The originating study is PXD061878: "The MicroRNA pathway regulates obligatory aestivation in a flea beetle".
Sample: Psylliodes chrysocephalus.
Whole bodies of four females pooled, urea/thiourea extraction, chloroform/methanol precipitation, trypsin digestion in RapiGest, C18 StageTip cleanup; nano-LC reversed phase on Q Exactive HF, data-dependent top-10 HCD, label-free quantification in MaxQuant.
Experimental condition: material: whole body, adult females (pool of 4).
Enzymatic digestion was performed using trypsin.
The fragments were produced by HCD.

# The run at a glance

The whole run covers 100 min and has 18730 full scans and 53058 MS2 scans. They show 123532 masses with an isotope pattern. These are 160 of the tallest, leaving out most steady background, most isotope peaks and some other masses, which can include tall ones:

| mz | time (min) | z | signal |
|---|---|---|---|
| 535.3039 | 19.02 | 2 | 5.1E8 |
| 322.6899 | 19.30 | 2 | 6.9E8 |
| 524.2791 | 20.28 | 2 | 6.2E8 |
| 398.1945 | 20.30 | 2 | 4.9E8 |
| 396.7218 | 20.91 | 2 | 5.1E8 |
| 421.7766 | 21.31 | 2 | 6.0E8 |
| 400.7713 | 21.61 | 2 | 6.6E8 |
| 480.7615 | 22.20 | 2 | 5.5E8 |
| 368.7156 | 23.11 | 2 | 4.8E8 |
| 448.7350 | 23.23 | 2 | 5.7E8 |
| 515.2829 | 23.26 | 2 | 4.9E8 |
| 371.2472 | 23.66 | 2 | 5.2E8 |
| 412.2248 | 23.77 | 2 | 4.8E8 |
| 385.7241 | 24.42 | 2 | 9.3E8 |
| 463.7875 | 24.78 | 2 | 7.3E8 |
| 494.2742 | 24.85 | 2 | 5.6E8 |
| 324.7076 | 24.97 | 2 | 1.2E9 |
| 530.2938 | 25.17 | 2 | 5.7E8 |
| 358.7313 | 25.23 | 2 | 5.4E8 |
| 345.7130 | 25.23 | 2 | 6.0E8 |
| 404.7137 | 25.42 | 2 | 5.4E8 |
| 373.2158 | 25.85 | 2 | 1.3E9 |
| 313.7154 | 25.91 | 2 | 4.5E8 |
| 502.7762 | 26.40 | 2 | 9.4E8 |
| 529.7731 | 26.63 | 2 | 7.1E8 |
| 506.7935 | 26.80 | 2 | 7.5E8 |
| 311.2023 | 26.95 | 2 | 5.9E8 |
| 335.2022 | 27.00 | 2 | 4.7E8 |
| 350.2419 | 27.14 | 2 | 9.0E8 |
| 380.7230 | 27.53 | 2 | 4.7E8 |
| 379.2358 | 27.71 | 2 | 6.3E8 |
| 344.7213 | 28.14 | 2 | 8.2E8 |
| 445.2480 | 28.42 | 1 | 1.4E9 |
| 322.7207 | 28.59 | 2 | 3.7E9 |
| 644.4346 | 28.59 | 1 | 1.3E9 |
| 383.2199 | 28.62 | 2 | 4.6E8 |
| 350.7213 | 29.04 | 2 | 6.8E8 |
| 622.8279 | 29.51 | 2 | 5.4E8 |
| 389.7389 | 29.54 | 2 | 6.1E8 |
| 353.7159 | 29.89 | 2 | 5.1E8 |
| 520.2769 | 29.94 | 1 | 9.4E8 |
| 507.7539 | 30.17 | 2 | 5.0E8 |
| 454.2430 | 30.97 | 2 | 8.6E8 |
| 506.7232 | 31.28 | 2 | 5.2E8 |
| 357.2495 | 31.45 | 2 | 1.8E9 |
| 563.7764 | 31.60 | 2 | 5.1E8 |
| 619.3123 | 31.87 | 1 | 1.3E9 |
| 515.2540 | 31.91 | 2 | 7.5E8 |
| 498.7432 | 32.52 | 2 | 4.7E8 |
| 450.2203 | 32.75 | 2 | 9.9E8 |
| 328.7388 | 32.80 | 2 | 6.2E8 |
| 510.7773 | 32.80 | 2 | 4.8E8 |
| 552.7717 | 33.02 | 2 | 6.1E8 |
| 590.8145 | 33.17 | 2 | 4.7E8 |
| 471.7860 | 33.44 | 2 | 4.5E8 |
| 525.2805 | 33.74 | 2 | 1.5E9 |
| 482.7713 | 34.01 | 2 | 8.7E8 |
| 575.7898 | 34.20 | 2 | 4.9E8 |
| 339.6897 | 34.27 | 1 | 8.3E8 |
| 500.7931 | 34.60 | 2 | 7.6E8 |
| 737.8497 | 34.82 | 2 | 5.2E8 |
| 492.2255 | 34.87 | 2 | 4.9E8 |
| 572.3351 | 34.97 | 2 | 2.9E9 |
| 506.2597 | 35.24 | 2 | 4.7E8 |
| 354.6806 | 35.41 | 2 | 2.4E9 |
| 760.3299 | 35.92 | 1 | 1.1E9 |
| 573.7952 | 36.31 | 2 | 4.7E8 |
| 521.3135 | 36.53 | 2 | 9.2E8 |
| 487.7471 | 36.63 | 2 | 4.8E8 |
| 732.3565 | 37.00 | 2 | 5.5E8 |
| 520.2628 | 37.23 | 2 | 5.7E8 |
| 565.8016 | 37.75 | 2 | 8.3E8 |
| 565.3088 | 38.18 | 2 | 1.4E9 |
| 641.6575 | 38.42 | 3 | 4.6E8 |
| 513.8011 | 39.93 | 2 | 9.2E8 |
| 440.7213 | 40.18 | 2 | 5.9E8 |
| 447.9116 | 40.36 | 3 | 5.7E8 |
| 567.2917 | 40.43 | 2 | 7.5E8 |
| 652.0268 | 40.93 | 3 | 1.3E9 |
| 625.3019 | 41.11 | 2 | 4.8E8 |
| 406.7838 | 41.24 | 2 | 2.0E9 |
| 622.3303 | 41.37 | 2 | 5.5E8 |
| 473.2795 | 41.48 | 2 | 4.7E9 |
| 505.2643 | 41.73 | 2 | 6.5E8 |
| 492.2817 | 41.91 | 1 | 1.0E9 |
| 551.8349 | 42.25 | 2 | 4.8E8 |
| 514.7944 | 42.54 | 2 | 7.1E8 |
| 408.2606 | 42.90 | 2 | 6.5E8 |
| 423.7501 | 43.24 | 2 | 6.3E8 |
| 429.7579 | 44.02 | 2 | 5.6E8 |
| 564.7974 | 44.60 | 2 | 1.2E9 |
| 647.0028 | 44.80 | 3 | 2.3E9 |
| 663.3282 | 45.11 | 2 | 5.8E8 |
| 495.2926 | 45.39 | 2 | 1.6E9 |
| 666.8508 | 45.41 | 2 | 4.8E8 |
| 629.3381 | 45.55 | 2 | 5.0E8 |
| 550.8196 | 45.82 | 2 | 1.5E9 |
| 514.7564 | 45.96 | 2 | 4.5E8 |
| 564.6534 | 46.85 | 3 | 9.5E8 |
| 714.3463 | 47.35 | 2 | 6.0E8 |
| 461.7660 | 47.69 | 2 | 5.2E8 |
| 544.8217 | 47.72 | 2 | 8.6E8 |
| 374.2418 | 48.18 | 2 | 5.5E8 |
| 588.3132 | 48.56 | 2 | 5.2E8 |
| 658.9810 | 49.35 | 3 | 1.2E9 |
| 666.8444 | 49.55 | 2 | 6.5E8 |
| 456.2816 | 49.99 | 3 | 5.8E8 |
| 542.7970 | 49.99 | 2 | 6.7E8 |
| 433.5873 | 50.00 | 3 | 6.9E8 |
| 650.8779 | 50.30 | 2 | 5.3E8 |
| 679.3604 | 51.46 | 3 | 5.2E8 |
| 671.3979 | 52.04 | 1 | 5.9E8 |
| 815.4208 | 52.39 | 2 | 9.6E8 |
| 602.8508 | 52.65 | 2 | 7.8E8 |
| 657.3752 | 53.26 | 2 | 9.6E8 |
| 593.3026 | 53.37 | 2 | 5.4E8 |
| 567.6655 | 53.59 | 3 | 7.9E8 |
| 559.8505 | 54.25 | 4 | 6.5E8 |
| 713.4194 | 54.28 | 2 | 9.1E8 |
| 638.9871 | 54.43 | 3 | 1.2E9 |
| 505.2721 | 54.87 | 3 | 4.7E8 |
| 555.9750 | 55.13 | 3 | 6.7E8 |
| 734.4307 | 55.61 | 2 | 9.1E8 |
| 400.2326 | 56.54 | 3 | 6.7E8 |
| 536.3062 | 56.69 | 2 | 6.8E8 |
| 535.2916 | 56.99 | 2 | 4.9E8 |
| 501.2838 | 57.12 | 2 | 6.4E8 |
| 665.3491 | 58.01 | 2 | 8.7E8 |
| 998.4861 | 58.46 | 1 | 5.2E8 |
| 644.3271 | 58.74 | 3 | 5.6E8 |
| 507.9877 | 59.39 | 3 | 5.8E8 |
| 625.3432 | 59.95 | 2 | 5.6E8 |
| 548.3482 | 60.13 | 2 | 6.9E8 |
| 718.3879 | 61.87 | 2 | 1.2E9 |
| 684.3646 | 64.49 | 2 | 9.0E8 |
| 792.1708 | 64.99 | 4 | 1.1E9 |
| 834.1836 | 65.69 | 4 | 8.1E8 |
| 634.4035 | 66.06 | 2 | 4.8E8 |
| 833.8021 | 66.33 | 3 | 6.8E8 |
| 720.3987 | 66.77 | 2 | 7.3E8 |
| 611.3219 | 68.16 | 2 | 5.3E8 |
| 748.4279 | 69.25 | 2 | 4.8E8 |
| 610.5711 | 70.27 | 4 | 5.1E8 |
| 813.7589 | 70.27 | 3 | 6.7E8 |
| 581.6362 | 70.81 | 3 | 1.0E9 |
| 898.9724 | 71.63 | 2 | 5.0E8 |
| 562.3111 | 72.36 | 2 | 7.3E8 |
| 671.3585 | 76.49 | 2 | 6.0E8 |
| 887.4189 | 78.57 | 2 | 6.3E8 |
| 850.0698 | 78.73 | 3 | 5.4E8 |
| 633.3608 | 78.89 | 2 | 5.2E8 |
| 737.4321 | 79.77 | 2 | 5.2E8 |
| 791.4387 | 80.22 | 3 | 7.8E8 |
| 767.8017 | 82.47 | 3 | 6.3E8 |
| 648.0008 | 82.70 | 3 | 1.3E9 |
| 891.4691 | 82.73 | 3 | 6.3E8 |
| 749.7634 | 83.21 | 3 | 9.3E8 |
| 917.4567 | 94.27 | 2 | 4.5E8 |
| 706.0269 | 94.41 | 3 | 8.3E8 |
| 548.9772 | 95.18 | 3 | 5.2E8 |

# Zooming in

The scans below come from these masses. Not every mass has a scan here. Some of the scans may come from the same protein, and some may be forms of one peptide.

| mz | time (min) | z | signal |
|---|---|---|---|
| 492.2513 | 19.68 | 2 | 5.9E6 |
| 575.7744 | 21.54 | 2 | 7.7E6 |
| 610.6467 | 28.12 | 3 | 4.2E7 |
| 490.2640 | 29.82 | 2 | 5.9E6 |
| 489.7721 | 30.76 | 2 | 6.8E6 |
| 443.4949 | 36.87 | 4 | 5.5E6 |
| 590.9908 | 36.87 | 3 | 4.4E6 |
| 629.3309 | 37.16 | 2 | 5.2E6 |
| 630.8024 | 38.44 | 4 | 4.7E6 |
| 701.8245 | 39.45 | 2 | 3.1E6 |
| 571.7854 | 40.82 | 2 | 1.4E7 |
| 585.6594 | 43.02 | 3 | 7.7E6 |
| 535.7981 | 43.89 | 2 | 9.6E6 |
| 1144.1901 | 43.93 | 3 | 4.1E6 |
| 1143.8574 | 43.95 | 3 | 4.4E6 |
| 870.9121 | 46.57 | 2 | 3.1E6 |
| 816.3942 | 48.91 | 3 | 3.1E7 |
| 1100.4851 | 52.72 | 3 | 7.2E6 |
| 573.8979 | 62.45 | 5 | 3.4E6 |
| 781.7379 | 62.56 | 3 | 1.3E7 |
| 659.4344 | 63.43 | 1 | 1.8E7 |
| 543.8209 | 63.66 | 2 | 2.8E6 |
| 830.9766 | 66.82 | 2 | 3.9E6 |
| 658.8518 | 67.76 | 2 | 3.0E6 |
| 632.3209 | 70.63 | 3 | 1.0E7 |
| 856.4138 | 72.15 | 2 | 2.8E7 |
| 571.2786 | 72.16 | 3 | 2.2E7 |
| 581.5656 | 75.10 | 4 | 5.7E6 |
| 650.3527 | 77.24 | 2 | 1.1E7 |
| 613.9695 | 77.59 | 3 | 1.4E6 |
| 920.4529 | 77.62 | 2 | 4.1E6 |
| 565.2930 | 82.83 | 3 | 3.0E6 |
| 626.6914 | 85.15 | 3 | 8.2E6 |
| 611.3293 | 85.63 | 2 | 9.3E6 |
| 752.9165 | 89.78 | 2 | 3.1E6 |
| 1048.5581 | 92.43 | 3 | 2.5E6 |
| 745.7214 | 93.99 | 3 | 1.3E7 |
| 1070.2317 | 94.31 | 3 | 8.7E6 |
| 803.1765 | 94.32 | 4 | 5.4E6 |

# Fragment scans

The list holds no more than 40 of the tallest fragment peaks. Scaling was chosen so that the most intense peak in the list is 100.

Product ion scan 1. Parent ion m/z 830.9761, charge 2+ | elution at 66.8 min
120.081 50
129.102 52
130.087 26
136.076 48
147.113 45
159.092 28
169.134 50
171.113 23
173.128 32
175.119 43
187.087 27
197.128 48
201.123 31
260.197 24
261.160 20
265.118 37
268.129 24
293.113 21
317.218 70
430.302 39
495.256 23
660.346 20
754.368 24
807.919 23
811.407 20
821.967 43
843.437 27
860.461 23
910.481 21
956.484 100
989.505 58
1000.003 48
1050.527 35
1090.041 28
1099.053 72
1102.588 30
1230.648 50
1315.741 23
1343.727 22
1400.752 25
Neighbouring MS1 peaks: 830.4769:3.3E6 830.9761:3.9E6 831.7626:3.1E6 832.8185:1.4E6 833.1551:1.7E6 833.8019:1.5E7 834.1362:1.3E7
Possible sequences:
* RNFLETVELQIGLK picked at isotope +1 (prob. 99%)
Matched peaks: 120.081 imm. F, 129.102 y1-H2O, 130.087 y1-NH3, 147.113 y1, 260.197 y2, 317.218 y3, 430.302 y4, 495.256 b8++, 660.346 b5, 821.967 precursor-NH3++, 843.437 b7-NH3, 860.461 b7, 989.505 b8, 1102.588 b9, 1230.648 b10, 1315.741 a11, 1343.727 b11, 1400.752 b12

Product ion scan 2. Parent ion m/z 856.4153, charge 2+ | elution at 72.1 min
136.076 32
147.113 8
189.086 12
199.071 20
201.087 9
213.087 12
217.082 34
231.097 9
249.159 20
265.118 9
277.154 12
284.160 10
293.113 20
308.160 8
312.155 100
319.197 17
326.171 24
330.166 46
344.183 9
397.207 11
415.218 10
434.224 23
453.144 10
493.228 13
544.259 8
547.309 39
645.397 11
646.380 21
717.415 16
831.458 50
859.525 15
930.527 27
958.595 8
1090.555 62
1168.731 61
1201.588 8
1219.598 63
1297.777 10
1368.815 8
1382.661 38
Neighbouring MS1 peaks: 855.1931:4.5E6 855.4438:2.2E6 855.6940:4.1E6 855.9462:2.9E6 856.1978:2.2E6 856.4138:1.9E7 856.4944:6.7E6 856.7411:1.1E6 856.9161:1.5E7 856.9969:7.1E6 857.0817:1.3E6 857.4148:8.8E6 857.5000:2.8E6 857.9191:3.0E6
Possible sequences:
* DTLYEC[Carbamidomethyl]VNAVLDTAK (prob. 99%)
Matched peaks: 136.076 imm. Y, 147.113 y1, 189.086 a2, 199.071 b2-H2O, 217.082 b2, 249.159 internal LY-CO, 265.118 internal YE-CO, 277.154 internal LY, 293.113 internal YE, 312.155 b3-H2O, 319.197 y3, 330.166 b3, 434.224 y4, 453.144 internal YEC[Carbamidomethyl], 493.228 b4, 547.309 y5, 646.380 y6, 717.415 y7, 831.458 y8, 930.527 y9, 1090.555 y10, 1201.588 y11-H2O, 1219.598 y11, 1382.661 y12

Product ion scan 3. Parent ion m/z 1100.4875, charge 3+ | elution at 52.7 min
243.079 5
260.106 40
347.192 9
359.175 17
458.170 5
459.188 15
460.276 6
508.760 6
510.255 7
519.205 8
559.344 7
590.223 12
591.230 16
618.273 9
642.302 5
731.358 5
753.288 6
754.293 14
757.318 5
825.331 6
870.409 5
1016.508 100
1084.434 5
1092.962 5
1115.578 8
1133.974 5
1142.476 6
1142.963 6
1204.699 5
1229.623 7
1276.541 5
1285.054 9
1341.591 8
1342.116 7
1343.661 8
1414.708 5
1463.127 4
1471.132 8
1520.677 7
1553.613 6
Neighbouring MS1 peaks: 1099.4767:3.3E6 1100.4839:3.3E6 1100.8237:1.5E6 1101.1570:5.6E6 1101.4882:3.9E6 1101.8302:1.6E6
Possible sequences:
* MQVC[Carbamidomethyl]VLGDQQHC[Carbamidomethyl]DEANANNVPNMDVEALK (prob. 90%)
Matched peaks: 243.079 b2-NH3, 260.106 b2, 359.175 b3, 458.170 internal PNMD, 460.276 y4, 508.760 y9++, 519.205 b4, 559.344 y5, 618.273 b5, 731.358 b6, 1016.508 y9, 1084.434 b19-NH3++, 1115.578 y10, 1133.974 b20-NH3++, 1142.476 b20++, 1229.623 y11, 1276.541 y23-NH3++, 1285.054 y23++, 1341.591 y24++, 1343.661 y12, 1414.708 y13, 1520.677 y27++

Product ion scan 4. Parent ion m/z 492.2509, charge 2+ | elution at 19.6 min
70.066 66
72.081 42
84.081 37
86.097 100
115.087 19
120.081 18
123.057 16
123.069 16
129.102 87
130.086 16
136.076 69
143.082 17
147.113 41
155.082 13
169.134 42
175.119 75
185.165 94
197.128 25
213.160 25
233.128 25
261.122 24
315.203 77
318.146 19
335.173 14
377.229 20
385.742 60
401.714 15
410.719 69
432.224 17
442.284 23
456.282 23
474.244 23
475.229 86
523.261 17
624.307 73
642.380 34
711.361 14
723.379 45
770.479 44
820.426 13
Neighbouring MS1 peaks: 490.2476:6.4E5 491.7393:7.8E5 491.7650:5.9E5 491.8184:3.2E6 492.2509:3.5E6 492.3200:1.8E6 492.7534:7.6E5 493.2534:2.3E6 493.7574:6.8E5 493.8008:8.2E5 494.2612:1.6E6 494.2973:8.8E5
Possible sequences:
* YPVTYNAR (prob. 99%)
Matched peaks: 70.066 imm. P, 72.081 imm. V, 136.076 imm. Y, 175.119 y1, 233.128 a2, 261.122 b2, 401.714 y7-H2O++, 410.719 y7++, 523.261 y4, 624.307 b5, 723.379 y6, 820.426 y7
Another precursor seems to contribute: VIKDVIPAK, charge 2, m/z 491.82; its peaks: 147.113 y1, 213.160 b2, 315.203 y3, 456.282 b4, 642.380 y6, 770.479 y7

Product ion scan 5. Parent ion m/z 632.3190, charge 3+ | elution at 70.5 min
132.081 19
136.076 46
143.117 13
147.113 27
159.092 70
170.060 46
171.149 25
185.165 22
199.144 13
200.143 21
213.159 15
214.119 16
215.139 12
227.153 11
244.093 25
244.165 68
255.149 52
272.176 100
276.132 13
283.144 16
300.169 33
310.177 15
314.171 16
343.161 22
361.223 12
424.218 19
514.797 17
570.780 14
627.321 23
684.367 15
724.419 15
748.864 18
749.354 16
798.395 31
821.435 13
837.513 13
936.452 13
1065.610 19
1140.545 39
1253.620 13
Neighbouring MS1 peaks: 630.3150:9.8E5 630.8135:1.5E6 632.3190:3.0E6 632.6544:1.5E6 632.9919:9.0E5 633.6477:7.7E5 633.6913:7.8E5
Possible sequences:
* WLVNELGFDHFINYK (prob. 99%)
Matched peaks: 136.076 imm. Y, 147.113 y1, 159.092 imm. W, 185.165 internal LV-CO, 213.159 internal LV, 214.119 internal VN, 244.093 internal NE, 272.176 a2, 300.169 b2, 310.177 y2, 343.161 internal VNE, 424.218 y3, 570.780 y9++, 627.321 y10++, 684.367 y5, 748.864 y12++, 798.395 y13++, 821.435 y6, 936.452 y7, 1140.545 y9, 1253.620 y10

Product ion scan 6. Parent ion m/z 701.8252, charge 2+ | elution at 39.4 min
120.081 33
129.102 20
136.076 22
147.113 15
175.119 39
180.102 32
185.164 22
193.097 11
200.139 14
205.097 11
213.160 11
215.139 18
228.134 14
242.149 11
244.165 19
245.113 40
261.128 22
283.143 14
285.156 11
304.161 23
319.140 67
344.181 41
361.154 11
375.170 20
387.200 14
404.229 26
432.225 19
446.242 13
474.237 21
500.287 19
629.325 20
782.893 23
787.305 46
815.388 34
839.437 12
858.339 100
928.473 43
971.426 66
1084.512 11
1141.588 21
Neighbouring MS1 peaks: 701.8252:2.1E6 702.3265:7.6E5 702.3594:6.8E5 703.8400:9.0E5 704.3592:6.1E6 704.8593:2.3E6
Possible sequences:
* FGNLLASC[Carbamidomethyl]SYDR (prob. 99%)
Matched peaks: 120.081 imm. F, 136.076 imm. Y, 175.119 y1, 200.139 internal NL-CO, 205.097 b2, 228.134 internal NL, 285.156 internal GNL, 319.140 b3, 404.229 a4, 432.225 b4, 787.305 y6, 858.339 y7, 971.426 y8, 1084.512 y9

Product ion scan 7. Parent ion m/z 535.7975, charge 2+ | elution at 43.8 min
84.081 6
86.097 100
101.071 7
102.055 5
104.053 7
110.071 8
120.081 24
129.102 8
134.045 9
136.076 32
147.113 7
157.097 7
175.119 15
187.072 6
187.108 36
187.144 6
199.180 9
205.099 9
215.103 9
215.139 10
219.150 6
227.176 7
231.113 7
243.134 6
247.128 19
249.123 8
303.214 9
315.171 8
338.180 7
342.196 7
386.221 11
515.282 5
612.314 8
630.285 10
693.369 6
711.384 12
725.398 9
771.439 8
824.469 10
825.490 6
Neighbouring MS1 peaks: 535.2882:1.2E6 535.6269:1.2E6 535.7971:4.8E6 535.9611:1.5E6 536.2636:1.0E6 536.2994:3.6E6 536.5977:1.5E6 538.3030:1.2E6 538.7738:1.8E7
Possible sequences:
* VPYHTLILD (prob. 90%)
Matched peaks: 86.097 imm. L/I, 110.071 imm. H, 134.045 y1, 136.076 imm. Y, 187.144 internal TL-CO, 199.180 internal LI-CO, 215.139 internal TL, 227.176 internal LI, 247.128 y2, 342.196 y3-H2O, 612.314 internal PYHTL, 693.369 b6-H2O, 711.384 b6, 725.398 internal PYHTLI, 824.469 b7

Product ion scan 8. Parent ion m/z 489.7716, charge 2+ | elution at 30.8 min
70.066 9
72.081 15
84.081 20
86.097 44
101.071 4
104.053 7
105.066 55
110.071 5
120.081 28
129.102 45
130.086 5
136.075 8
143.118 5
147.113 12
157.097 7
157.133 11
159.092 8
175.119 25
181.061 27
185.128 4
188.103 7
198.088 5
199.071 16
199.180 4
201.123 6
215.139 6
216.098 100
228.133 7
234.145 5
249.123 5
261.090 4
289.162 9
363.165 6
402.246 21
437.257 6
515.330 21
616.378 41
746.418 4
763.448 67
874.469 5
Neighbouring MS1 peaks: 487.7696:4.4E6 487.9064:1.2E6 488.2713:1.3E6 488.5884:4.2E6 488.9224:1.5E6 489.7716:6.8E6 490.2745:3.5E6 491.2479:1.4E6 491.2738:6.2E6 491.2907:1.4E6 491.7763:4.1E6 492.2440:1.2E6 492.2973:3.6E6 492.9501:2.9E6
Possible sequences:
* SQFTLINR (prob. 99%)
Matched peaks: 86.097 imm. L/I, 101.071 imm. Q, 120.081 imm. F, 175.119 y1, 188.103 a2, 198.088 b2-H2O, 199.071 b2-NH3, 215.139 internal TL, 216.098 b2, 228.133 internal IN, 249.123 internal FT, 289.162 y2, 363.165 b3, 402.246 y3, 515.330 y4, 616.378 y5, 746.418 y6-NH3, 763.448 y6

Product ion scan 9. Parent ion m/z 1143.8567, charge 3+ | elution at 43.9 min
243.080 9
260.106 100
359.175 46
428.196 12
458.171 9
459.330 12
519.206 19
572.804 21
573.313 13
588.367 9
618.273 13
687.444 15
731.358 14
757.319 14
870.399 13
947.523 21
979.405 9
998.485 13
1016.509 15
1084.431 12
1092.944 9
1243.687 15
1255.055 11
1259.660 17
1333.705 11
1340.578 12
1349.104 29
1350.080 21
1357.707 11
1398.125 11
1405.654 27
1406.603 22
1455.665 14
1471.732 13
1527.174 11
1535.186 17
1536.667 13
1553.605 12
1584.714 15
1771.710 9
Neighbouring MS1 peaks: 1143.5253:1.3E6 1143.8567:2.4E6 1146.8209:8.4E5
Possible sequences:
* MQVC[Carbamidomethyl]VLGDQQHC[Carbamidomethyl]DEANANNVPNMDVEALKK picked at isotope +2 (prob. 90%)
Matched peaks: 243.080 b2-NH3, 260.106 b2, 359.175 b3, 458.171 internal PNMD, 459.330 y4, 519.206 b4, 572.804 y10++, 588.367 y5, 618.273 b5, 687.444 y6, 731.358 b6, 1084.431 b19-NH3++, 1092.944 b19++, 1243.687 y11, 1340.578 y24-NH3++, 1349.104 y24++, 1357.707 y12, 1405.654 y25++, 1471.732 y13, 1535.186 y27++, 1553.605 b13-H2O, 1584.714 y28++, 1771.710 b15

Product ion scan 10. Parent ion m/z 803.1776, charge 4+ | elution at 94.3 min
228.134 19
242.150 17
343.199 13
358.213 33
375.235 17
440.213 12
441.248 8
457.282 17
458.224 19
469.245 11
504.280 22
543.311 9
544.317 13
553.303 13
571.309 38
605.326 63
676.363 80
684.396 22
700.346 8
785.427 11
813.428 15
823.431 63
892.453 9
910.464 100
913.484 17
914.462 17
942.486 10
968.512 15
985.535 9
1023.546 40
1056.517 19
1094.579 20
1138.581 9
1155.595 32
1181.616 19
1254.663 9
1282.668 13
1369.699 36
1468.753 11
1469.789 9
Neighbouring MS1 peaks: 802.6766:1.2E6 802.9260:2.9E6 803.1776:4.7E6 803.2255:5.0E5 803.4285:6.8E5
Possible sequences:
* GAITDILEENVVQPLFVSTSALSFATETVR picked at isotope +2 (prob. 99%)
Matched peaks: 228.134 internal VQ, 242.150 b3, 343.199 b4, 358.213 y3-NH3, 375.235 y3, 440.213 b5-H2O, 441.248 internal NVVQ, 457.282 internal PLFV, 458.224 b5, 504.280 y4, 543.311 a6, 544.317 internal PLFVS, 553.303 b6-H2O, 571.309 b6, 605.326 y5, 676.363 y6, 684.396 b7, 813.428 b8, 823.431 y7, 892.453 y8-H2O, 910.464 y8, 913.484 y17++, 942.486 b9, 968.512 y18-H2O++, 1023.546 y9, 1056.517 b10, 1094.579 y10, 1138.581 b11-NH3, 1155.595 b11, 1181.616 y11, 1254.663 b12, 1282.668 y12, 1369.699 y13, 1468.753 y14

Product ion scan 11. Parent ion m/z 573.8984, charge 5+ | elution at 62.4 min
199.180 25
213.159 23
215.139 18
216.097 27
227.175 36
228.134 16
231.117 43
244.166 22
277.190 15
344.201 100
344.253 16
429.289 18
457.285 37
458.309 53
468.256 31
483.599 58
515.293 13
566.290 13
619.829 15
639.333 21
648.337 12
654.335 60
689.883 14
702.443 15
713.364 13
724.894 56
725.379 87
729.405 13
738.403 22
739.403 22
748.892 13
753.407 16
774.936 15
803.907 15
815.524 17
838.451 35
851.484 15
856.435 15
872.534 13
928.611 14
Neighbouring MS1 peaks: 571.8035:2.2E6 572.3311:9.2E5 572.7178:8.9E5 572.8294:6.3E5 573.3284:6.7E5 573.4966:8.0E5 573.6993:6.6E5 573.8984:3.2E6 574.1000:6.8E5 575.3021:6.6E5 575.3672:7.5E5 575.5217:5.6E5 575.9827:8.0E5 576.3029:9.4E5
Possible sequences:
* SGASTLIDDLKGHYGPVWQIAWSHPK picked at isotope +2 (prob. 90%)
Matched peaks: 216.097 b3, 244.166 y2, 468.256 y4, 639.333 b13-H2O++, 648.337 b13++, 654.335 y5, 725.379 y6, 838.451 y7, 856.435 b17++

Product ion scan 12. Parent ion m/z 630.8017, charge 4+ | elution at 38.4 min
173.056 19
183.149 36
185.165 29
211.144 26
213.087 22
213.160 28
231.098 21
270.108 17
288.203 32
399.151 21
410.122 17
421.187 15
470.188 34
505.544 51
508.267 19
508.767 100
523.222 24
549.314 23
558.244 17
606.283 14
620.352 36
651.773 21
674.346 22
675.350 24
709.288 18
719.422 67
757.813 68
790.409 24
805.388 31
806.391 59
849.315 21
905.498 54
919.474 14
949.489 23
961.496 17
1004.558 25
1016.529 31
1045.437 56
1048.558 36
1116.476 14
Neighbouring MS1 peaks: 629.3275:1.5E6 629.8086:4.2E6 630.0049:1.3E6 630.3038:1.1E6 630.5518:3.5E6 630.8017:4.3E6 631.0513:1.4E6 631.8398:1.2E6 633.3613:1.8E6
Possible sequences:
* AVAVHAAVWVPDGEAPVC[Carbamidomethyl]MHC[Carbamidomethyl]NK picked at isotope +2 (prob. 99%)
Matched peaks: 173.056 internal DG, 213.087 internal PD, 270.108 internal PDG, 399.151 internal PDGE, 421.187 y3, 470.188 internal PDGEA, 505.544 y13+++, 523.222 y8++, 549.314 b6, 558.244 y4, 620.352 b7, 651.773 y11++, 709.288 y12++, 719.422 b8, 757.813 y13++, 849.315 y6, 905.498 b9, 1004.558 b10, 1045.437 y8, 1116.476 y9

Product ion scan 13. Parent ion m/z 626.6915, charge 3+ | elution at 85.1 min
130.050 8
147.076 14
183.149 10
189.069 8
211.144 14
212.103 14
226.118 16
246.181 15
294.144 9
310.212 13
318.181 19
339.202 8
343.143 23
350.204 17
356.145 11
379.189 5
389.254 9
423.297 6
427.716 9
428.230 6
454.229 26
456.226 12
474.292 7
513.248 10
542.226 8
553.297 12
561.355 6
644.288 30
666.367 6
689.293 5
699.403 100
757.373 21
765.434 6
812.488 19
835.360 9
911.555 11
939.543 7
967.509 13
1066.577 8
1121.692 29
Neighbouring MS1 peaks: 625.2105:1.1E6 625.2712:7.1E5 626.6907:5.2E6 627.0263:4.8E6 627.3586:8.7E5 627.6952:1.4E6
Possible sequences:
* MGIPNMLPLVIPQIDVK (prob. 99%)
Matched peaks: 183.149 internal IP-CO, 189.069 b2, 211.144 internal IP, 212.103 internal PN, 226.118 internal PQ, 246.181 y2, 310.212 internal PLV, 339.202 internal IPQ, 343.143 internal PNM, 350.204 y6++, 423.297 internal LPLV, 454.229 internal PQID, 456.226 internal IPNM, 474.292 y4, 513.248 b5, 553.297 internal PQIDV, 561.355 y10++, 644.288 b6, 666.367 internal PNMLPL, 699.403 y6, 757.373 b7, 812.488 y7, 911.555 y8, 967.509 b9, 1066.577 b10, 1121.692 y10

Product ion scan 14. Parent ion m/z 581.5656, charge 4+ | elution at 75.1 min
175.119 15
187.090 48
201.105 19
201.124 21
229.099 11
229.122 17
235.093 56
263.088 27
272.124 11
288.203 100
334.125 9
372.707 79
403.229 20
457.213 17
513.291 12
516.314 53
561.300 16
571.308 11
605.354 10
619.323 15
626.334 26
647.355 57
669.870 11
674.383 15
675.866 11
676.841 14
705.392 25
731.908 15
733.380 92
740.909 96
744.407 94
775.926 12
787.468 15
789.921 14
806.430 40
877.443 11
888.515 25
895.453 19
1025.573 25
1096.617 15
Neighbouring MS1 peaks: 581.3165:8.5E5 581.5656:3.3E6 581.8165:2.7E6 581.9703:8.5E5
Possible sequences:
* IDIDHSTIKLDVDIPMLDLR picked at isotope +1 (prob. 99%)
Matched peaks: 175.119 y1, 201.105 internal PM-CO, 201.124 a2, 229.099 internal PM, 288.203 y2, 372.707 y6++, 403.229 y3, 457.213 internal DIPM, 516.314 y4, 626.334 b11++, 647.355 y5, 675.866 b12++, 705.392 y12-H2O++, 733.380 b13++, 744.407 y6, 789.921 b14++, 877.443 b8-H2O, 895.453 b8

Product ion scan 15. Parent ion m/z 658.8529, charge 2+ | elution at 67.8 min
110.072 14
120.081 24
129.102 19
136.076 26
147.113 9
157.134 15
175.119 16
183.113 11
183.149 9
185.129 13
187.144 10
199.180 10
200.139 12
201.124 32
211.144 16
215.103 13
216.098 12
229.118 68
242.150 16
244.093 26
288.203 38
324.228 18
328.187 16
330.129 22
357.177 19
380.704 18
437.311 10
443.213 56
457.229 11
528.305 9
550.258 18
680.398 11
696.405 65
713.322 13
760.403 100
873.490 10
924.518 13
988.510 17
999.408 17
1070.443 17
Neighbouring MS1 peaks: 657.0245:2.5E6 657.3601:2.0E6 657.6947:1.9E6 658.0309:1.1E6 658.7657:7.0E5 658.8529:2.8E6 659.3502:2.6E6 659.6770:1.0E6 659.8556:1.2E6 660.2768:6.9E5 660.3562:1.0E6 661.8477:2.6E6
Possible sequences:
* LDVDIPM[Oxidation]LDLR picked at isotope +1 (prob. 98%)
Matched peaks: 175.119 y1, 183.149 internal IP-CO, 201.124 a2, 211.144 internal IP, 215.103 internal DV, 229.118 b2, 288.203 y2, 328.187 b3, 330.129 internal DVD, 380.704 y6++, 443.213 b4, 696.405 y6-CH4SO, 760.403 y6, 873.490 y7, 924.518 y8-CH4SO, 988.510 y8

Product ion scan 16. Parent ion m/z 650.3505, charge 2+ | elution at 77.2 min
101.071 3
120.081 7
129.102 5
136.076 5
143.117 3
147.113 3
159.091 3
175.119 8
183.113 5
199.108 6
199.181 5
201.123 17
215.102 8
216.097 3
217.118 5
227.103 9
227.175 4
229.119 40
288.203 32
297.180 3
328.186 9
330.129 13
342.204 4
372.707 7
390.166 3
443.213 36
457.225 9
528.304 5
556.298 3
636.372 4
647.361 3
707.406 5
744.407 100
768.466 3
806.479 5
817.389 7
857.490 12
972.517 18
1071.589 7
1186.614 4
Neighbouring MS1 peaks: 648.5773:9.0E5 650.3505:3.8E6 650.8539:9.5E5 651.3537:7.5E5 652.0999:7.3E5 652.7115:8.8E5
Possible sequences:
* LDVDIPMLDLR (prob. 99%)
Matched peaks: 175.119 y1, 201.123 a2, 215.102 internal DV, 229.119 b2, 288.203 y2, 328.186 b3, 330.129 internal DVD, 342.204 internal LDL, 372.707 y6++, 443.213 b4, 528.304 a5, 556.298 b5, 744.407 y6, 857.490 y7, 972.517 y8, 1071.589 y9, 1186.614 y10

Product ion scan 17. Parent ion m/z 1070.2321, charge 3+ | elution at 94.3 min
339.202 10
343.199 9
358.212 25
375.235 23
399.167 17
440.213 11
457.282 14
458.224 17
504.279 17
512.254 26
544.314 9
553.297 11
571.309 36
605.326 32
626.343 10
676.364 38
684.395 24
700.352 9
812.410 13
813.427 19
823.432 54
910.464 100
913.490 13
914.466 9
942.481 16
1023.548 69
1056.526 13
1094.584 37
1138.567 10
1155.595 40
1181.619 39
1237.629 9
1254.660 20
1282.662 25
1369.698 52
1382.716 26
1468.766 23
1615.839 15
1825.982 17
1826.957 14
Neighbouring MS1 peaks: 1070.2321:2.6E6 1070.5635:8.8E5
Possible sequences:
* GAITDILEENVVQPLFVSTSALSFATETVR picked at isotope +1 (prob. 99%)
Matched peaks: 339.202 internal QPL, 343.199 b4, 358.212 y3-NH3, 375.235 y3, 440.213 b5-H2O, 457.282 internal PLFV, 458.224 b5, 504.279 y4, 544.314 internal PLFVS, 553.297 b6-H2O, 571.309 b6, 605.326 y5, 676.364 y6, 684.395 b7, 813.427 b8, 823.432 y7, 910.464 y8, 913.490 y17++, 942.481 b9, 1023.548 y9, 1056.526 b10, 1094.584 y10, 1138.567 b11-NH3, 1155.595 b11, 1181.619 y11, 1237.629 b12-NH3, 1254.660 b12, 1282.662 y12, 1369.698 y13, 1382.716 b13, 1468.766 y14, 1615.839 y15, 1825.982 y17

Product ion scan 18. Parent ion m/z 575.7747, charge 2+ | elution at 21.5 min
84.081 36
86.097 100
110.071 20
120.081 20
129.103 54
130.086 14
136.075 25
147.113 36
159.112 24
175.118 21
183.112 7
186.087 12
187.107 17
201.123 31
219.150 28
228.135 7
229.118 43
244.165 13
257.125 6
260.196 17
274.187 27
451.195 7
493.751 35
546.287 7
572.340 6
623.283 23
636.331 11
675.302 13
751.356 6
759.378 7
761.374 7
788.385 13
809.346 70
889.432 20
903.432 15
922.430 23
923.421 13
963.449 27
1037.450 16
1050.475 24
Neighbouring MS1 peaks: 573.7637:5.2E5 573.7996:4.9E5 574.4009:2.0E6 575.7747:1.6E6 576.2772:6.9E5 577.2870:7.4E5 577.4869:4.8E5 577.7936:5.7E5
Possible sequences:
* LDIGETAC[Carbamidomethyl]GSK (prob. 99%)
Matched peaks: 84.081 imm. K-NH3, 86.097 imm. L/I, 129.103 y1-H2O, 130.086 y1-NH3, 147.113 y1, 201.123 a2, 229.118 b2, 451.195 y4, 623.283 y6, 809.346 y8, 922.430 y9, 1037.450 y10

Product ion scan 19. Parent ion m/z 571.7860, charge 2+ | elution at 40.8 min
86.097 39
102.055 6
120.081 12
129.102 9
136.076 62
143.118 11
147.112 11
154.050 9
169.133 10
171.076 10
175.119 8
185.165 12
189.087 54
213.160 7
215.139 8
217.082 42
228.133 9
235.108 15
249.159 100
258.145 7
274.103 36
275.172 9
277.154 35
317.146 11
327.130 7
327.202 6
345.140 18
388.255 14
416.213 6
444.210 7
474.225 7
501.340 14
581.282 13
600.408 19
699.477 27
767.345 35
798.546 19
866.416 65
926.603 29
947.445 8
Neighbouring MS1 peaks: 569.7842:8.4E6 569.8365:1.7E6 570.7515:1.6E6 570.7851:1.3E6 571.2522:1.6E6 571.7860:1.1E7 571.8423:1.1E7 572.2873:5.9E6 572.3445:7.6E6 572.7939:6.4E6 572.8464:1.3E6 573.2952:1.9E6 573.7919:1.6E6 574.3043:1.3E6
Possible sequences:
* YIVGEYGWR (prob. 99%)
Matched peaks: 86.097 imm. L/I, 102.055 imm. E, 136.076 imm. Y, 175.119 y1, 185.165 internal IV-CO, 213.160 internal IV, 249.159 a2, 277.154 b2, 581.282 y4, 767.345 y6, 866.416 y7
Another precursor seems to contribute: SEGAVVVLLQK, charge 2, m/z 571.84; its peaks: 147.112 y1, 217.082 b2, 274.103 b3, 275.172 y2, 345.140 b4, 388.255 y3, 444.210 b5, 501.340 y4, 600.408 y5, 699.477 y6, 798.546 y7, 926.603 y9

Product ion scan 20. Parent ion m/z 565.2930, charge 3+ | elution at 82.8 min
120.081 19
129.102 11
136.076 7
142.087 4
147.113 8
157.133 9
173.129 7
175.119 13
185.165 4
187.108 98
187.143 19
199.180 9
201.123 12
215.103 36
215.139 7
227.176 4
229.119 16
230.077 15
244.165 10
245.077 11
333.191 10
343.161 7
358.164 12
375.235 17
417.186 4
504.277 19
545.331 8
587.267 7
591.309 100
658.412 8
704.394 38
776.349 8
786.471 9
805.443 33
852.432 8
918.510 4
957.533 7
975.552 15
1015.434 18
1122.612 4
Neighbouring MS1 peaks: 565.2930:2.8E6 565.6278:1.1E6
Possible sequences:
* DVLDEFGLTISETVR (prob. 99%)
Matched peaks: 120.081 imm. F, 173.129 internal IS-CO, 175.119 y1, 187.108 a2, 187.143 internal LT-CO, 201.123 internal IS, 215.103 b2, 215.139 internal LT, 229.119 internal LD, 245.077 internal DE, 375.235 y3, 504.277 y4, 591.309 y5, 704.394 y6, 776.349 b7, 805.443 y7, 957.533 y9-H2O, 975.552 y9, 1122.612 y10

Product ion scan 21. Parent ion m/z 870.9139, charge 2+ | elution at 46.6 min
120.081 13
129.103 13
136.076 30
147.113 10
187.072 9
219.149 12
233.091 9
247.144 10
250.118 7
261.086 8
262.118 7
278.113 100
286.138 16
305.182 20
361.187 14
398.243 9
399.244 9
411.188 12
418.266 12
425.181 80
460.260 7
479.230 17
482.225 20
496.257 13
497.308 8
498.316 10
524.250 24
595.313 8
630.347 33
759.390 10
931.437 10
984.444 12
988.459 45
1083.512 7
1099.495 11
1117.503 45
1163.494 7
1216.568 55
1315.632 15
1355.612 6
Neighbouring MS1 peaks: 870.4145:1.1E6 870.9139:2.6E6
Possible sequences:
* YNFVVEGGDEPDISAK picked at isotope +1 (prob. 99%)
Matched peaks: 120.081 imm. F, 129.103 y1-H2O, 136.076 imm. Y, 147.113 y1, 187.072 internal EG, 219.149 internal FV-CO, 247.144 internal FV, 250.118 a2, 261.086 b2-NH3, 262.118 internal NF, 278.113 b2, 286.138 internal VEG, 305.182 y3, 361.187 internal NFV, 418.266 y4, 425.181 b3, 496.257 a4, 524.250 b4, 630.347 y6, 759.390 y7, 931.437 y9, 988.459 y10, 1099.495 y11-H2O, 1117.503 y11, 1216.568 y12, 1315.632 y13

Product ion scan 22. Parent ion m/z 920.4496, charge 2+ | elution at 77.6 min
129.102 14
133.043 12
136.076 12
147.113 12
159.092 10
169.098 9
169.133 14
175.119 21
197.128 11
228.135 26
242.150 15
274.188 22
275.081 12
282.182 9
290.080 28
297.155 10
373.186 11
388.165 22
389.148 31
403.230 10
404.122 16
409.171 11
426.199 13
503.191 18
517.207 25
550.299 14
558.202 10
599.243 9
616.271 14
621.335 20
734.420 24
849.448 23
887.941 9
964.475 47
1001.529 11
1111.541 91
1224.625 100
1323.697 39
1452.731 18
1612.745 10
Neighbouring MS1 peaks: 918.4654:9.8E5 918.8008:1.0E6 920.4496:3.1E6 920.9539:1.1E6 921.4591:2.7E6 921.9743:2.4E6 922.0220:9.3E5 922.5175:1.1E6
Possible sequences:
* LNC[Carbamidomethyl]EVLFDDLAFEVR (prob. 99%)
Matched peaks: 133.043 imm. C(cam), 175.119 y1, 228.135 b2, 274.188 y2, 275.081 internal NC[Carbamidomethyl], 290.080 internal C[Carbamidomethyl]E, 388.165 b3, 389.148 internal C[Carbamidomethyl]EV, 403.230 y3, 404.122 internal NC[Carbamidomethyl]E, 503.191 internal NC[Carbamidomethyl]EV, 517.207 b4, 550.299 y4, 599.243 b5-NH3, 616.271 b5, 621.335 y5, 734.420 y6, 849.448 y7, 964.475 y8, 1111.541 y9, 1224.625 y10, 1323.697 y11, 1452.731 y12

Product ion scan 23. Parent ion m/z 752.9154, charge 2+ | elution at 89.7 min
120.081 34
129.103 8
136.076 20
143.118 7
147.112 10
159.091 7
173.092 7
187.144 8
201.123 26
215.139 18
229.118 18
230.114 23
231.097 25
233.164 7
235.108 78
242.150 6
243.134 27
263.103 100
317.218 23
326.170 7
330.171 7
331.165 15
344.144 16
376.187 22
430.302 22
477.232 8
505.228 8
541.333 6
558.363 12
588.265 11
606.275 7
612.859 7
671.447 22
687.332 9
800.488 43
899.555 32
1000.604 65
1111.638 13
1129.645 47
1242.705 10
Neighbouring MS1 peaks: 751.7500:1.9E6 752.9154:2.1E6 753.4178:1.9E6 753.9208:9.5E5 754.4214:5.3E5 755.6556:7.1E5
Possible sequences:
* N[Deamidated]FLETVELQIGLK (prob. 99%)
Matched peaks: 120.081 imm. F, 129.103 y1-H2O, 147.112 y1, 201.123 internal TV, 215.139 internal LE-CO, 229.118 internal VE, 231.097 internal ET, 235.108 a2, 242.150 internal LQ, 243.134 internal LE, 263.103 b2, 317.218 y3, 376.187 b3, 430.302 y4, 477.232 a4, 505.228 b4, 541.333 y5-NH3, 558.363 y5, 588.265 b5-H2O, 606.275 b5, 612.859 y11-H2O++, 671.447 y6, 687.332 b6-H2O, 800.488 y7, 899.555 y8, 1000.604 y9, 1111.638 y10-H2O, 1129.645 y10

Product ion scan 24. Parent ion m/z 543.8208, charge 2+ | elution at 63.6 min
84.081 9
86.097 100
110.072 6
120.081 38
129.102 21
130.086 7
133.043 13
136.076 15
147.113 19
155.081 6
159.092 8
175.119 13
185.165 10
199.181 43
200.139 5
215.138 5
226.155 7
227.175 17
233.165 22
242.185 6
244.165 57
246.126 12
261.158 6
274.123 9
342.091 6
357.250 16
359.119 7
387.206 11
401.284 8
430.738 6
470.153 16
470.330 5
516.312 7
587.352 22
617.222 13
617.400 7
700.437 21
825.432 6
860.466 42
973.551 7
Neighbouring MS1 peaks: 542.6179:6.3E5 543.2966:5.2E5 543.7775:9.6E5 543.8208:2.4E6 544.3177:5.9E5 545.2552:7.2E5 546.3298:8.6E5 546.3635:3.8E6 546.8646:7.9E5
Possible sequences:
* ILC[Carbamidomethyl]LADIIR (prob. 99%)
Matched peaks: 86.097 imm. L/I, 133.043 imm. C(cam), 175.119 y1, 199.181 a2, 227.175 b2, 246.126 internal LC[Carbamidomethyl]-CO, 274.123 internal LC[Carbamidomethyl], 387.206 b3, 401.284 y3, 430.738 y7++, 516.312 y4, 587.352 y5, 700.437 y6, 860.466 y7, 973.551 y8

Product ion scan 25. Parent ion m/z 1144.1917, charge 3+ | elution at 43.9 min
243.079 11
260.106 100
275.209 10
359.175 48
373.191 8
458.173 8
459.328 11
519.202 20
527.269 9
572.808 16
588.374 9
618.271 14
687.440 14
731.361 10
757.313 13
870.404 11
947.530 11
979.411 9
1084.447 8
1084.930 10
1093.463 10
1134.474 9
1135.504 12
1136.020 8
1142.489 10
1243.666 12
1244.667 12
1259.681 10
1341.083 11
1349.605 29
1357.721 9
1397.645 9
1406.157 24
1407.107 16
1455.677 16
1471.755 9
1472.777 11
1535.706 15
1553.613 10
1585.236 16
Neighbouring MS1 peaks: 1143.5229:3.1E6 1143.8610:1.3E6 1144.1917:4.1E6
Possible sequences:
* MQVC[Carbamidomethyl]VLGDQQHC[Carbamidomethyl]DEAN[Deamidated]ANNVPNMDVEALKK picked at isotope +2 (prob. 75%)
* MQVC[Carbamidomethyl]VLGDQQHC[Carbamidomethyl]DEANAN[Deamidated]NVPNMDVEALKK picked at isotope +2 (prob. 10%)
* none of these (prob. 15%)
Matched peaks (top candidate): 243.079 b2-NH3, 260.106 b2, 275.209 y2, 359.175 b3, 373.191 internal C[Carbamidomethyl]VL, 458.173 internal PNMD, 459.328 y4, 519.202 b4, 572.808 y10++, 588.374 y5, 618.271 b5, 687.440 y6, 731.361 b6, 979.411 b17++, 1084.447 b19-H2O++, 1084.930 b19-NH3++, 1134.474 b20-NH3++, 1135.504 y20++, 1142.489 b10-NH3, 1243.666 y11, 1244.667 y11 13C, 1341.083 y24-NH3++, 1349.605 y24++, 1357.721 y12, 1397.645 y25-NH3++, 1406.157 y25++, 1455.677 y26++, 1471.755 y13, 1535.706 y27++, 1553.613 b13-H2O, 1585.236 y28++

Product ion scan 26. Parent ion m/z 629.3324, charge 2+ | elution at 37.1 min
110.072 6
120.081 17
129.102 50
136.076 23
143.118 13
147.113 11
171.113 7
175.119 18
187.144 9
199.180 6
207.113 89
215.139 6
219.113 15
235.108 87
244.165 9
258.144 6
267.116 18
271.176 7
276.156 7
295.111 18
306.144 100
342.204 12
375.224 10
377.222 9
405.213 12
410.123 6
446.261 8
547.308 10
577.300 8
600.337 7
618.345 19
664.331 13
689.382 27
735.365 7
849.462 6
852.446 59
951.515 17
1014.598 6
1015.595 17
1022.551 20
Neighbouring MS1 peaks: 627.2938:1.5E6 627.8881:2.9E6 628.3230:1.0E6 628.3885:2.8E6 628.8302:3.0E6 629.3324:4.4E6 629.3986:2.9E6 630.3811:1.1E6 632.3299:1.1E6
Possible sequences:
* SFAVYAATAVEK picked at isotope +1 (prob. 99%)
Matched peaks: 120.081 imm. F, 129.102 y1-H2O, 136.076 imm. Y, 143.118 internal AV-CO, 147.113 y1, 171.113 internal AV, 207.113 a2, 219.113 internal FA, 235.108 b2, 258.144 y2-H2O, 276.156 y2, 306.144 b3, 375.224 y3, 405.213 b4, 446.261 y4, 547.308 y5, 600.337 y6-H2O, 618.345 y6, 689.382 y7, 852.446 y8, 951.515 y9, 1022.551 y10

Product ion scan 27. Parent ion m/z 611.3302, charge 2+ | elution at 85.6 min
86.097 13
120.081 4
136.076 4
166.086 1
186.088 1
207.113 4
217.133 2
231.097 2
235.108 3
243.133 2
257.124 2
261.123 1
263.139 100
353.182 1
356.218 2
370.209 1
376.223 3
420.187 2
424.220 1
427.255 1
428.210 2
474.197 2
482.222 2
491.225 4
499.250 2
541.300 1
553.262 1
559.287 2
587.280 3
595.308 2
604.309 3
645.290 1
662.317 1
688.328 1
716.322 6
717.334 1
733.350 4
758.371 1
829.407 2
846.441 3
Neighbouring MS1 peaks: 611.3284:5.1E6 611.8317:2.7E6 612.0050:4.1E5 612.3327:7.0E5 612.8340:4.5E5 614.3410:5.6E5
Possible sequences:
* AYANALEIIPF (prob. 99%)
Matched peaks: 86.097 imm. L/I, 120.081 imm. F, 136.076 imm. Y, 166.086 y1, 186.088 internal AN, 207.113 a2, 235.108 b2, 243.133 internal LE, 257.124 internal ANA, 263.139 y2, 356.218 internal LEI, 370.209 internal ANAL, 376.223 y3, 420.187 b4, 427.255 internal ALEI, 474.197 b5-NH3, 491.225 b5, 587.280 b6-NH3, 604.309 b6, 716.322 b7-NH3, 733.350 b7, 829.407 b8-NH3, 846.441 b8

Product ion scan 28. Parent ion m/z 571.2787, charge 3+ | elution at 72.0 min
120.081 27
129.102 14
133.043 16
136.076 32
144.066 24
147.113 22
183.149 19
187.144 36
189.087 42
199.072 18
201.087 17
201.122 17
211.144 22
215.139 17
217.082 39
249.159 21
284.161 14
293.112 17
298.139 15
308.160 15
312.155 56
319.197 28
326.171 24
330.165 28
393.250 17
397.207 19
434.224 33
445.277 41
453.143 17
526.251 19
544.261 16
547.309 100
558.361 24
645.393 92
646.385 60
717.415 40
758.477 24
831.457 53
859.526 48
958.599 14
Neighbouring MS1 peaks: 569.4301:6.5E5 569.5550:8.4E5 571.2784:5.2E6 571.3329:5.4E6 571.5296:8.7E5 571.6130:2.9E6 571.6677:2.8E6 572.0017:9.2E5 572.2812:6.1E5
The same neutral mass as scan 2, in a different charge state and at about the same time. Shared peaks include scan 2's b2, b3, y1, y3, y4, y5, y7 and y8.
Possible sequences:
* DTLYEC[Carbamidomethyl]VNAVLDTAK (prob. 99%)
Matched peaks: 129.102 y1-H2O, 133.043 imm. C(cam), 136.076 imm. Y, 147.113 y1, 187.144 internal TL-CO, 189.087 a2, 199.072 b2-H2O, 201.122 y2-NH3, 215.139 internal TL, 217.082 b2, 293.112 internal YE, 312.155 b3-H2O, 319.197 y3, 330.165 b3, 434.224 y4, 453.143 internal YEC[Carbamidomethyl], 547.309 y5, 717.415 y7, 831.457 y8

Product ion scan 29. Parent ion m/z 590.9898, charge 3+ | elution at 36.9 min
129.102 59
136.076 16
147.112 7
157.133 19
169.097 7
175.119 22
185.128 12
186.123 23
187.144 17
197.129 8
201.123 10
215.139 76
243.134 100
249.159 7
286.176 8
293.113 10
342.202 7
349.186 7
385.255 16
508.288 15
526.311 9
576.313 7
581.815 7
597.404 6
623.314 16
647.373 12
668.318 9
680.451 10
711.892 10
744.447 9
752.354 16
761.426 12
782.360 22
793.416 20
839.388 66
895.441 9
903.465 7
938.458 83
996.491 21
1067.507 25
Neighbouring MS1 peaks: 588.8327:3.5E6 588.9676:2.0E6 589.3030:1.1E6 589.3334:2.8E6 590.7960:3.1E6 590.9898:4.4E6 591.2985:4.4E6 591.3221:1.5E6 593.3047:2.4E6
Possible sequences:
* GKYEIEGHIM[Oxidation]VLPIR (prob. 99%)
Matched peaks: 136.076 imm. Y, 169.097 b2-NH3, 175.119 y1, 186.123 b2, 349.186 b3, 385.255 y3, 526.311 y9++, 581.815 y10-H2O++, 597.404 y5, 647.373 y11++, 711.892 y12++, 744.447 y6, 761.426 y13-CH4SO++, 793.416 y13++

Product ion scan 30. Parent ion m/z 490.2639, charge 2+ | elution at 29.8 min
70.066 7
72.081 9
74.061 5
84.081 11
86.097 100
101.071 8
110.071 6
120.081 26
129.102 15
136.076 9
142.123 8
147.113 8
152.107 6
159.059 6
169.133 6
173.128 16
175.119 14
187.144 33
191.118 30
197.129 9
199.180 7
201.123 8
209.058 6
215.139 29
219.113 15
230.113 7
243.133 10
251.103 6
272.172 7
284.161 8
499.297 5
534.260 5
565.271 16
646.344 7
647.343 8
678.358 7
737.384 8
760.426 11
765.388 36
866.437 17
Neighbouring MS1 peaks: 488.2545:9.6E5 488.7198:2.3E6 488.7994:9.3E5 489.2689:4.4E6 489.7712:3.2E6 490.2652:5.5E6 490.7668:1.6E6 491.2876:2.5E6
Possible sequences:
* LTSLNFER (prob. 99%)
Matched peaks: 74.061 imm. T, 86.097 imm. L/I, 120.081 imm. F, 173.128 internal SL-CO, 175.119 y1, 187.144 a2, 197.129 b2-H2O, 201.123 internal SL, 215.139 b2, 284.161 b3-H2O, 565.271 y4, 678.358 y5, 765.388 y6, 866.437 y7

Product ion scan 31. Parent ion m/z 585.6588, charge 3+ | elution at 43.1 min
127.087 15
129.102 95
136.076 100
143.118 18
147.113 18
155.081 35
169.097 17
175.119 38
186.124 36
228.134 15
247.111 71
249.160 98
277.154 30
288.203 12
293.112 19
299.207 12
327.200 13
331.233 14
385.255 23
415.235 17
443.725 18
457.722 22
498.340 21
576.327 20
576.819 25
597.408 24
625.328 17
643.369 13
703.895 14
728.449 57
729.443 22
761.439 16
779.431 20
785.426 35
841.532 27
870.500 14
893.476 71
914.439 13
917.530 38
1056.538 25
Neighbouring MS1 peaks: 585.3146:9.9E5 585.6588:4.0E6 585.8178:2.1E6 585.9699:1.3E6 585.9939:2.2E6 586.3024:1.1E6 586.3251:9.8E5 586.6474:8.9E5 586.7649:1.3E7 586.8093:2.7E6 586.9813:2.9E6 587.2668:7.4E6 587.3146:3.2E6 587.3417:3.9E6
Against scan 29, this peptide measures about 15.99 Da lighter. The peaks in common include that scan's b2, y1, y3 and y5. Moved by the same mass, divided by the ion's charge: that scan's y6 to 728.449, y12++ to 703.895, y13++ to 785.426.
Possible sequences:
* GKYEIEGHIMVLPIR (prob. 99%)
Matched peaks: 136.076 imm. Y, 169.097 b2-NH3, 175.119 y1, 186.124 b2, 288.203 y2, 299.207 y5++, 385.255 y3, 457.722 b8++, 498.340 y4, 597.408 y5, 703.895 y12++, 728.449 y6, 785.426 y13++, 841.532 y7, 914.439 b8
Another precursor seems to contribute: IYNSFDVALK, charge 2, m/z 585.31; its peaks: 147.113 y1, 277.154 b2, 331.233 y3, 779.431 y7, 893.476 y8, 1056.538 y9

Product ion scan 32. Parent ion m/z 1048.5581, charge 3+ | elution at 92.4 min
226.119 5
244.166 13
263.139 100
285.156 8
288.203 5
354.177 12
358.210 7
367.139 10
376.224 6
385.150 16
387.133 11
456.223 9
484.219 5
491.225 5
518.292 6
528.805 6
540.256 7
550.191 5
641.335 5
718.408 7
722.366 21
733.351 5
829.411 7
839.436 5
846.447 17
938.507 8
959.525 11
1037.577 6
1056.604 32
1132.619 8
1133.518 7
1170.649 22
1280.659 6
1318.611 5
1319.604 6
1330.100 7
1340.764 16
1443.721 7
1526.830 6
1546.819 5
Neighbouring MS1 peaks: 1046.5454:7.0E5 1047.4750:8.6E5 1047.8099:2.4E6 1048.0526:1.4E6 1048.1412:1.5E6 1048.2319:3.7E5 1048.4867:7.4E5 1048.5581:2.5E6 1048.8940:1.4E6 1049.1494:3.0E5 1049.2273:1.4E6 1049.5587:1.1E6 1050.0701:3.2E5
Possible sequences:
* AYANALEIIPFTLAEN[Deamidated]AGLNPIQTVTELR (prob. 80%)
* none of these (prob. 20%)
Matched peaks: 285.156 internal GLN, 288.203 y2, 358.210 internal IPF, 491.225 b5, 518.292 y4, 528.805 y9++, 718.408 y6, 733.351 b7, 829.411 b8-NH3, 959.525 b9, 1056.604 y9, 1170.649 y10, 1340.764 y12, 1526.830 y14

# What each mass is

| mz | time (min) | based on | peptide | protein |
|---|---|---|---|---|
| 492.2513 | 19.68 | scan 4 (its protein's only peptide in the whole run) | YPVTYNAR | Uncharacterized protein (A0A9P0CHA4) (rests on one peptide) |
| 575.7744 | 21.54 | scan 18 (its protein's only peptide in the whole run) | LDIGETAC[Carbamidomethyl]GSK | Uncharacterized protein (A0A9P0DAU8) (rests on one peptide) |
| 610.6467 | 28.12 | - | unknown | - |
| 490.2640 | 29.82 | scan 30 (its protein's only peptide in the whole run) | LTSLNFER | Small ribosomal subunit protein bS16m (A0A9P0CLA4) (rests on one peptide) |
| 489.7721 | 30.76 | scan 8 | SQFTLINR | Pleckstrin homology domain-containing family F member 2 (A0A9P0G792) |
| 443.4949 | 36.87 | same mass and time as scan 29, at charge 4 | GKYEIEGHIM[Oxidation]VLPIR | Protein takeout-like (A0A9P0CZE0) |
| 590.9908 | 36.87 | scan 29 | GKYEIEGHIM[Oxidation]VLPIR | Protein takeout-like (A0A9P0CZE0) |
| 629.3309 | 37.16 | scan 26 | SFAVYAATAVEK picked at isotope +1 | Pleckstrin homology domain-containing family F member 2 (A0A9P0G792) |
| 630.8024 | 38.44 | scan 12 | AVAVHAAVWVPDGEAPVC[Carbamidomethyl]MHC[Carbamidomethyl]NK picked at isotope +2 | Pleckstrin homology domain-containing family F member 2 (A0A9P0G792) |
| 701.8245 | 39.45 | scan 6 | FGNLLASC[Carbamidomethyl]SYDR | Protein SEC13 homolog (A0A9P0G2V7) |
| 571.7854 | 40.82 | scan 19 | YIVGEYGWR | Prostaglandin reductase 1 (A0A9P0CKT3) |
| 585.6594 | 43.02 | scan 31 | GKYEIEGHIMVLPIR | Protein takeout-like (A0A9P0CZE0) |
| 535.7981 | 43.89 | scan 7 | VPYHTLILD | Protein takeout-like (A0A9P0CZE0) |
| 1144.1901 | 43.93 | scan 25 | MQVC[Carbamidomethyl]VLGDQQHC[Carbamidomethyl]DEAN[Deamidated]ANNVPNMDVEALKK picked at isotope +2 (uncertain) | Large ribosomal subunit protein uL1 (A0A9P0GC22), if the peptide is right |
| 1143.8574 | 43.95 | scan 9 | MQVC[Carbamidomethyl]VLGDQQHC[Carbamidomethyl]DEANANNVPNMDVEALKK picked at isotope +2 | Large ribosomal subunit protein uL1 (A0A9P0GC22) |
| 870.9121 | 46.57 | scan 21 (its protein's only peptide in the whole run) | YNFVVEGGDEPDISAK picked at isotope +1 | DOMON domain-containing protein (A0A9P0D791) (rests on one peptide) |
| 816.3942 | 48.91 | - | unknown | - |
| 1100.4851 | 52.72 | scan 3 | MQVC[Carbamidomethyl]VLGDQQHC[Carbamidomethyl]DEANANNVPNMDVEALK | Large ribosomal subunit protein uL1 (A0A9P0GC22) |
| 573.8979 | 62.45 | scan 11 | SGASTLIDDLKGHYGPVWQIAWSHPK picked at isotope +2 | Protein SEC13 homolog (A0A9P0G2V7) |
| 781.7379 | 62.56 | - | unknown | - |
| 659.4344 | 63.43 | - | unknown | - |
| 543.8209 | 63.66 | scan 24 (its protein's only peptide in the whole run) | ILC[Carbamidomethyl]LADIIR | Protein kinase DC2 (A0A9P0CWE0) (rests on one peptide) |
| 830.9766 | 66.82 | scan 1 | RNFLETVELQIGLK picked at isotope +1 | Large ribosomal subunit protein uL1 (A0A9P0GC22) |
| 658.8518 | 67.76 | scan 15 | LDVDIPM[Oxidation]LDLR picked at isotope +1 | Protein takeout-like (A0A9P0CZE0) |
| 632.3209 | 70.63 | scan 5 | WLVNELGFDHFINYK | Prostaglandin reductase 1 (A0A9P0CKT3) |
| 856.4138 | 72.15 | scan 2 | DTLYEC[Carbamidomethyl]VNAVLDTAK | Large ribosomal subunit protein uL1 (A0A9P0GC22) |
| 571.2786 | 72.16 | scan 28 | DTLYEC[Carbamidomethyl]VNAVLDTAK | Large ribosomal subunit protein uL1 (A0A9P0GC22) |
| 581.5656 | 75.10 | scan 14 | IDIDHSTIKLDVDIPMLDLR picked at isotope +1 | Protein takeout-like (A0A9P0CZE0) |
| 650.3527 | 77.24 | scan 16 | LDVDIPMLDLR | Protein takeout-like (A0A9P0CZE0) |
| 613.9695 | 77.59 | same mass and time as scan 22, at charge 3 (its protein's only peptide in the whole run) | LNC[Carbamidomethyl]EVLFDDLAFEVR | DOMON domain-containing protein (A0A9P0D791) (rests on one peptide) |
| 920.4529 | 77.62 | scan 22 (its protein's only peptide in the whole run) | LNC[Carbamidomethyl]EVLFDDLAFEVR | DOMON domain-containing protein (A0A9P0D791) (rests on one peptide) |
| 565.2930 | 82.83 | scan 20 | DVLDEFGLTISETVR | Protein takeout-like (A0A9P0CZE0) |
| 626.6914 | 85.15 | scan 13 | MGIPNMLPLVIPQIDVK | Protein takeout-like (A0A9P0CZE0) |
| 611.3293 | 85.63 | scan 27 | AYANALEIIPF | T-complex protein 1 subunit delta (A0A9P0GAJ2) |
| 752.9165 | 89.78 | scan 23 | N[Deamidated]FLETVELQIGLK | Large ribosomal subunit protein uL1 (A0A9P0GC22) |
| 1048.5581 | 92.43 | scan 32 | AYANALEIIPFTLAEN[Deamidated]AGLNPIQTVTELR (uncertain) | T-complex protein 1 subunit delta (A0A9P0GAJ2), if the peptide is right |
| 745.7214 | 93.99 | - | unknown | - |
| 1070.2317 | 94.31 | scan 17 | GAITDILEENVVQPLFVSTSALSFATETVR picked at isotope +1 | T-complex protein 1 subunit delta (A0A9P0GAJ2) |
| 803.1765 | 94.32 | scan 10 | GAITDILEENVVQPLFVSTSALSFATETVR picked at isotope +2 | T-complex protein 1 subunit delta (A0A9P0GAJ2) |

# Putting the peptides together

- Scans 1, 2, 3, 9, 23 and 28: 5 peptides of Large ribosomal subunit protein uL1 (PSYICH_LOCUS5206, A0A9P0GC22). These scans cover residues 8-22, 26-39 and 63-92 of its 217 residues. Scan 25 may belong here too.
- Scans 5 and 19: 2 peptides of Prostaglandin reductase 1 (PSYICH_LOCUS2168, A0A9P0CKT3). These scans cover residues 105-113 and 207-221 of its 354 residues.
- Scans 6 and 11: 2 peptides of Protein SEC13 homolog (PSYICH_LOCUS279, A0A9P0G2V7). These scans cover residues 44-81 of its 308 residues.
- Scans 7, 13, 14, 15, 16, 20, 29 and 31: 6 peptides of Protein takeout-like (PSYICH_LOCUS11218, A0A9P0CZE0). These scans cover residues 76-92, 119-153, 227-241 and 255-263 of its 263 residues.
- Scans 8, 12 and 26: 3 peptides of Pleckstrin homology domain-containing family F member 2 (PSYICH_LOCUS1933, A0A9P0G792). These scans cover residues 108-119 and 141-171 of its 265 residues.
- Scans 10, 17 and 27: 2 peptides of T-complex protein 1 subunit delta (PSYICH_LOCUS4729, A0A9P0GAJ2). These scans cover residues 446-456 and 491-520 of its 540 residues. Scan 32 may belong here too.
- Scans 21 and 22: 2 peptides of DOMON domain-containing protein (PSYICH_LOCUS11759, A0A9P0D791). These scans cover residues 4-18 and 343-358 of its 1045 residues.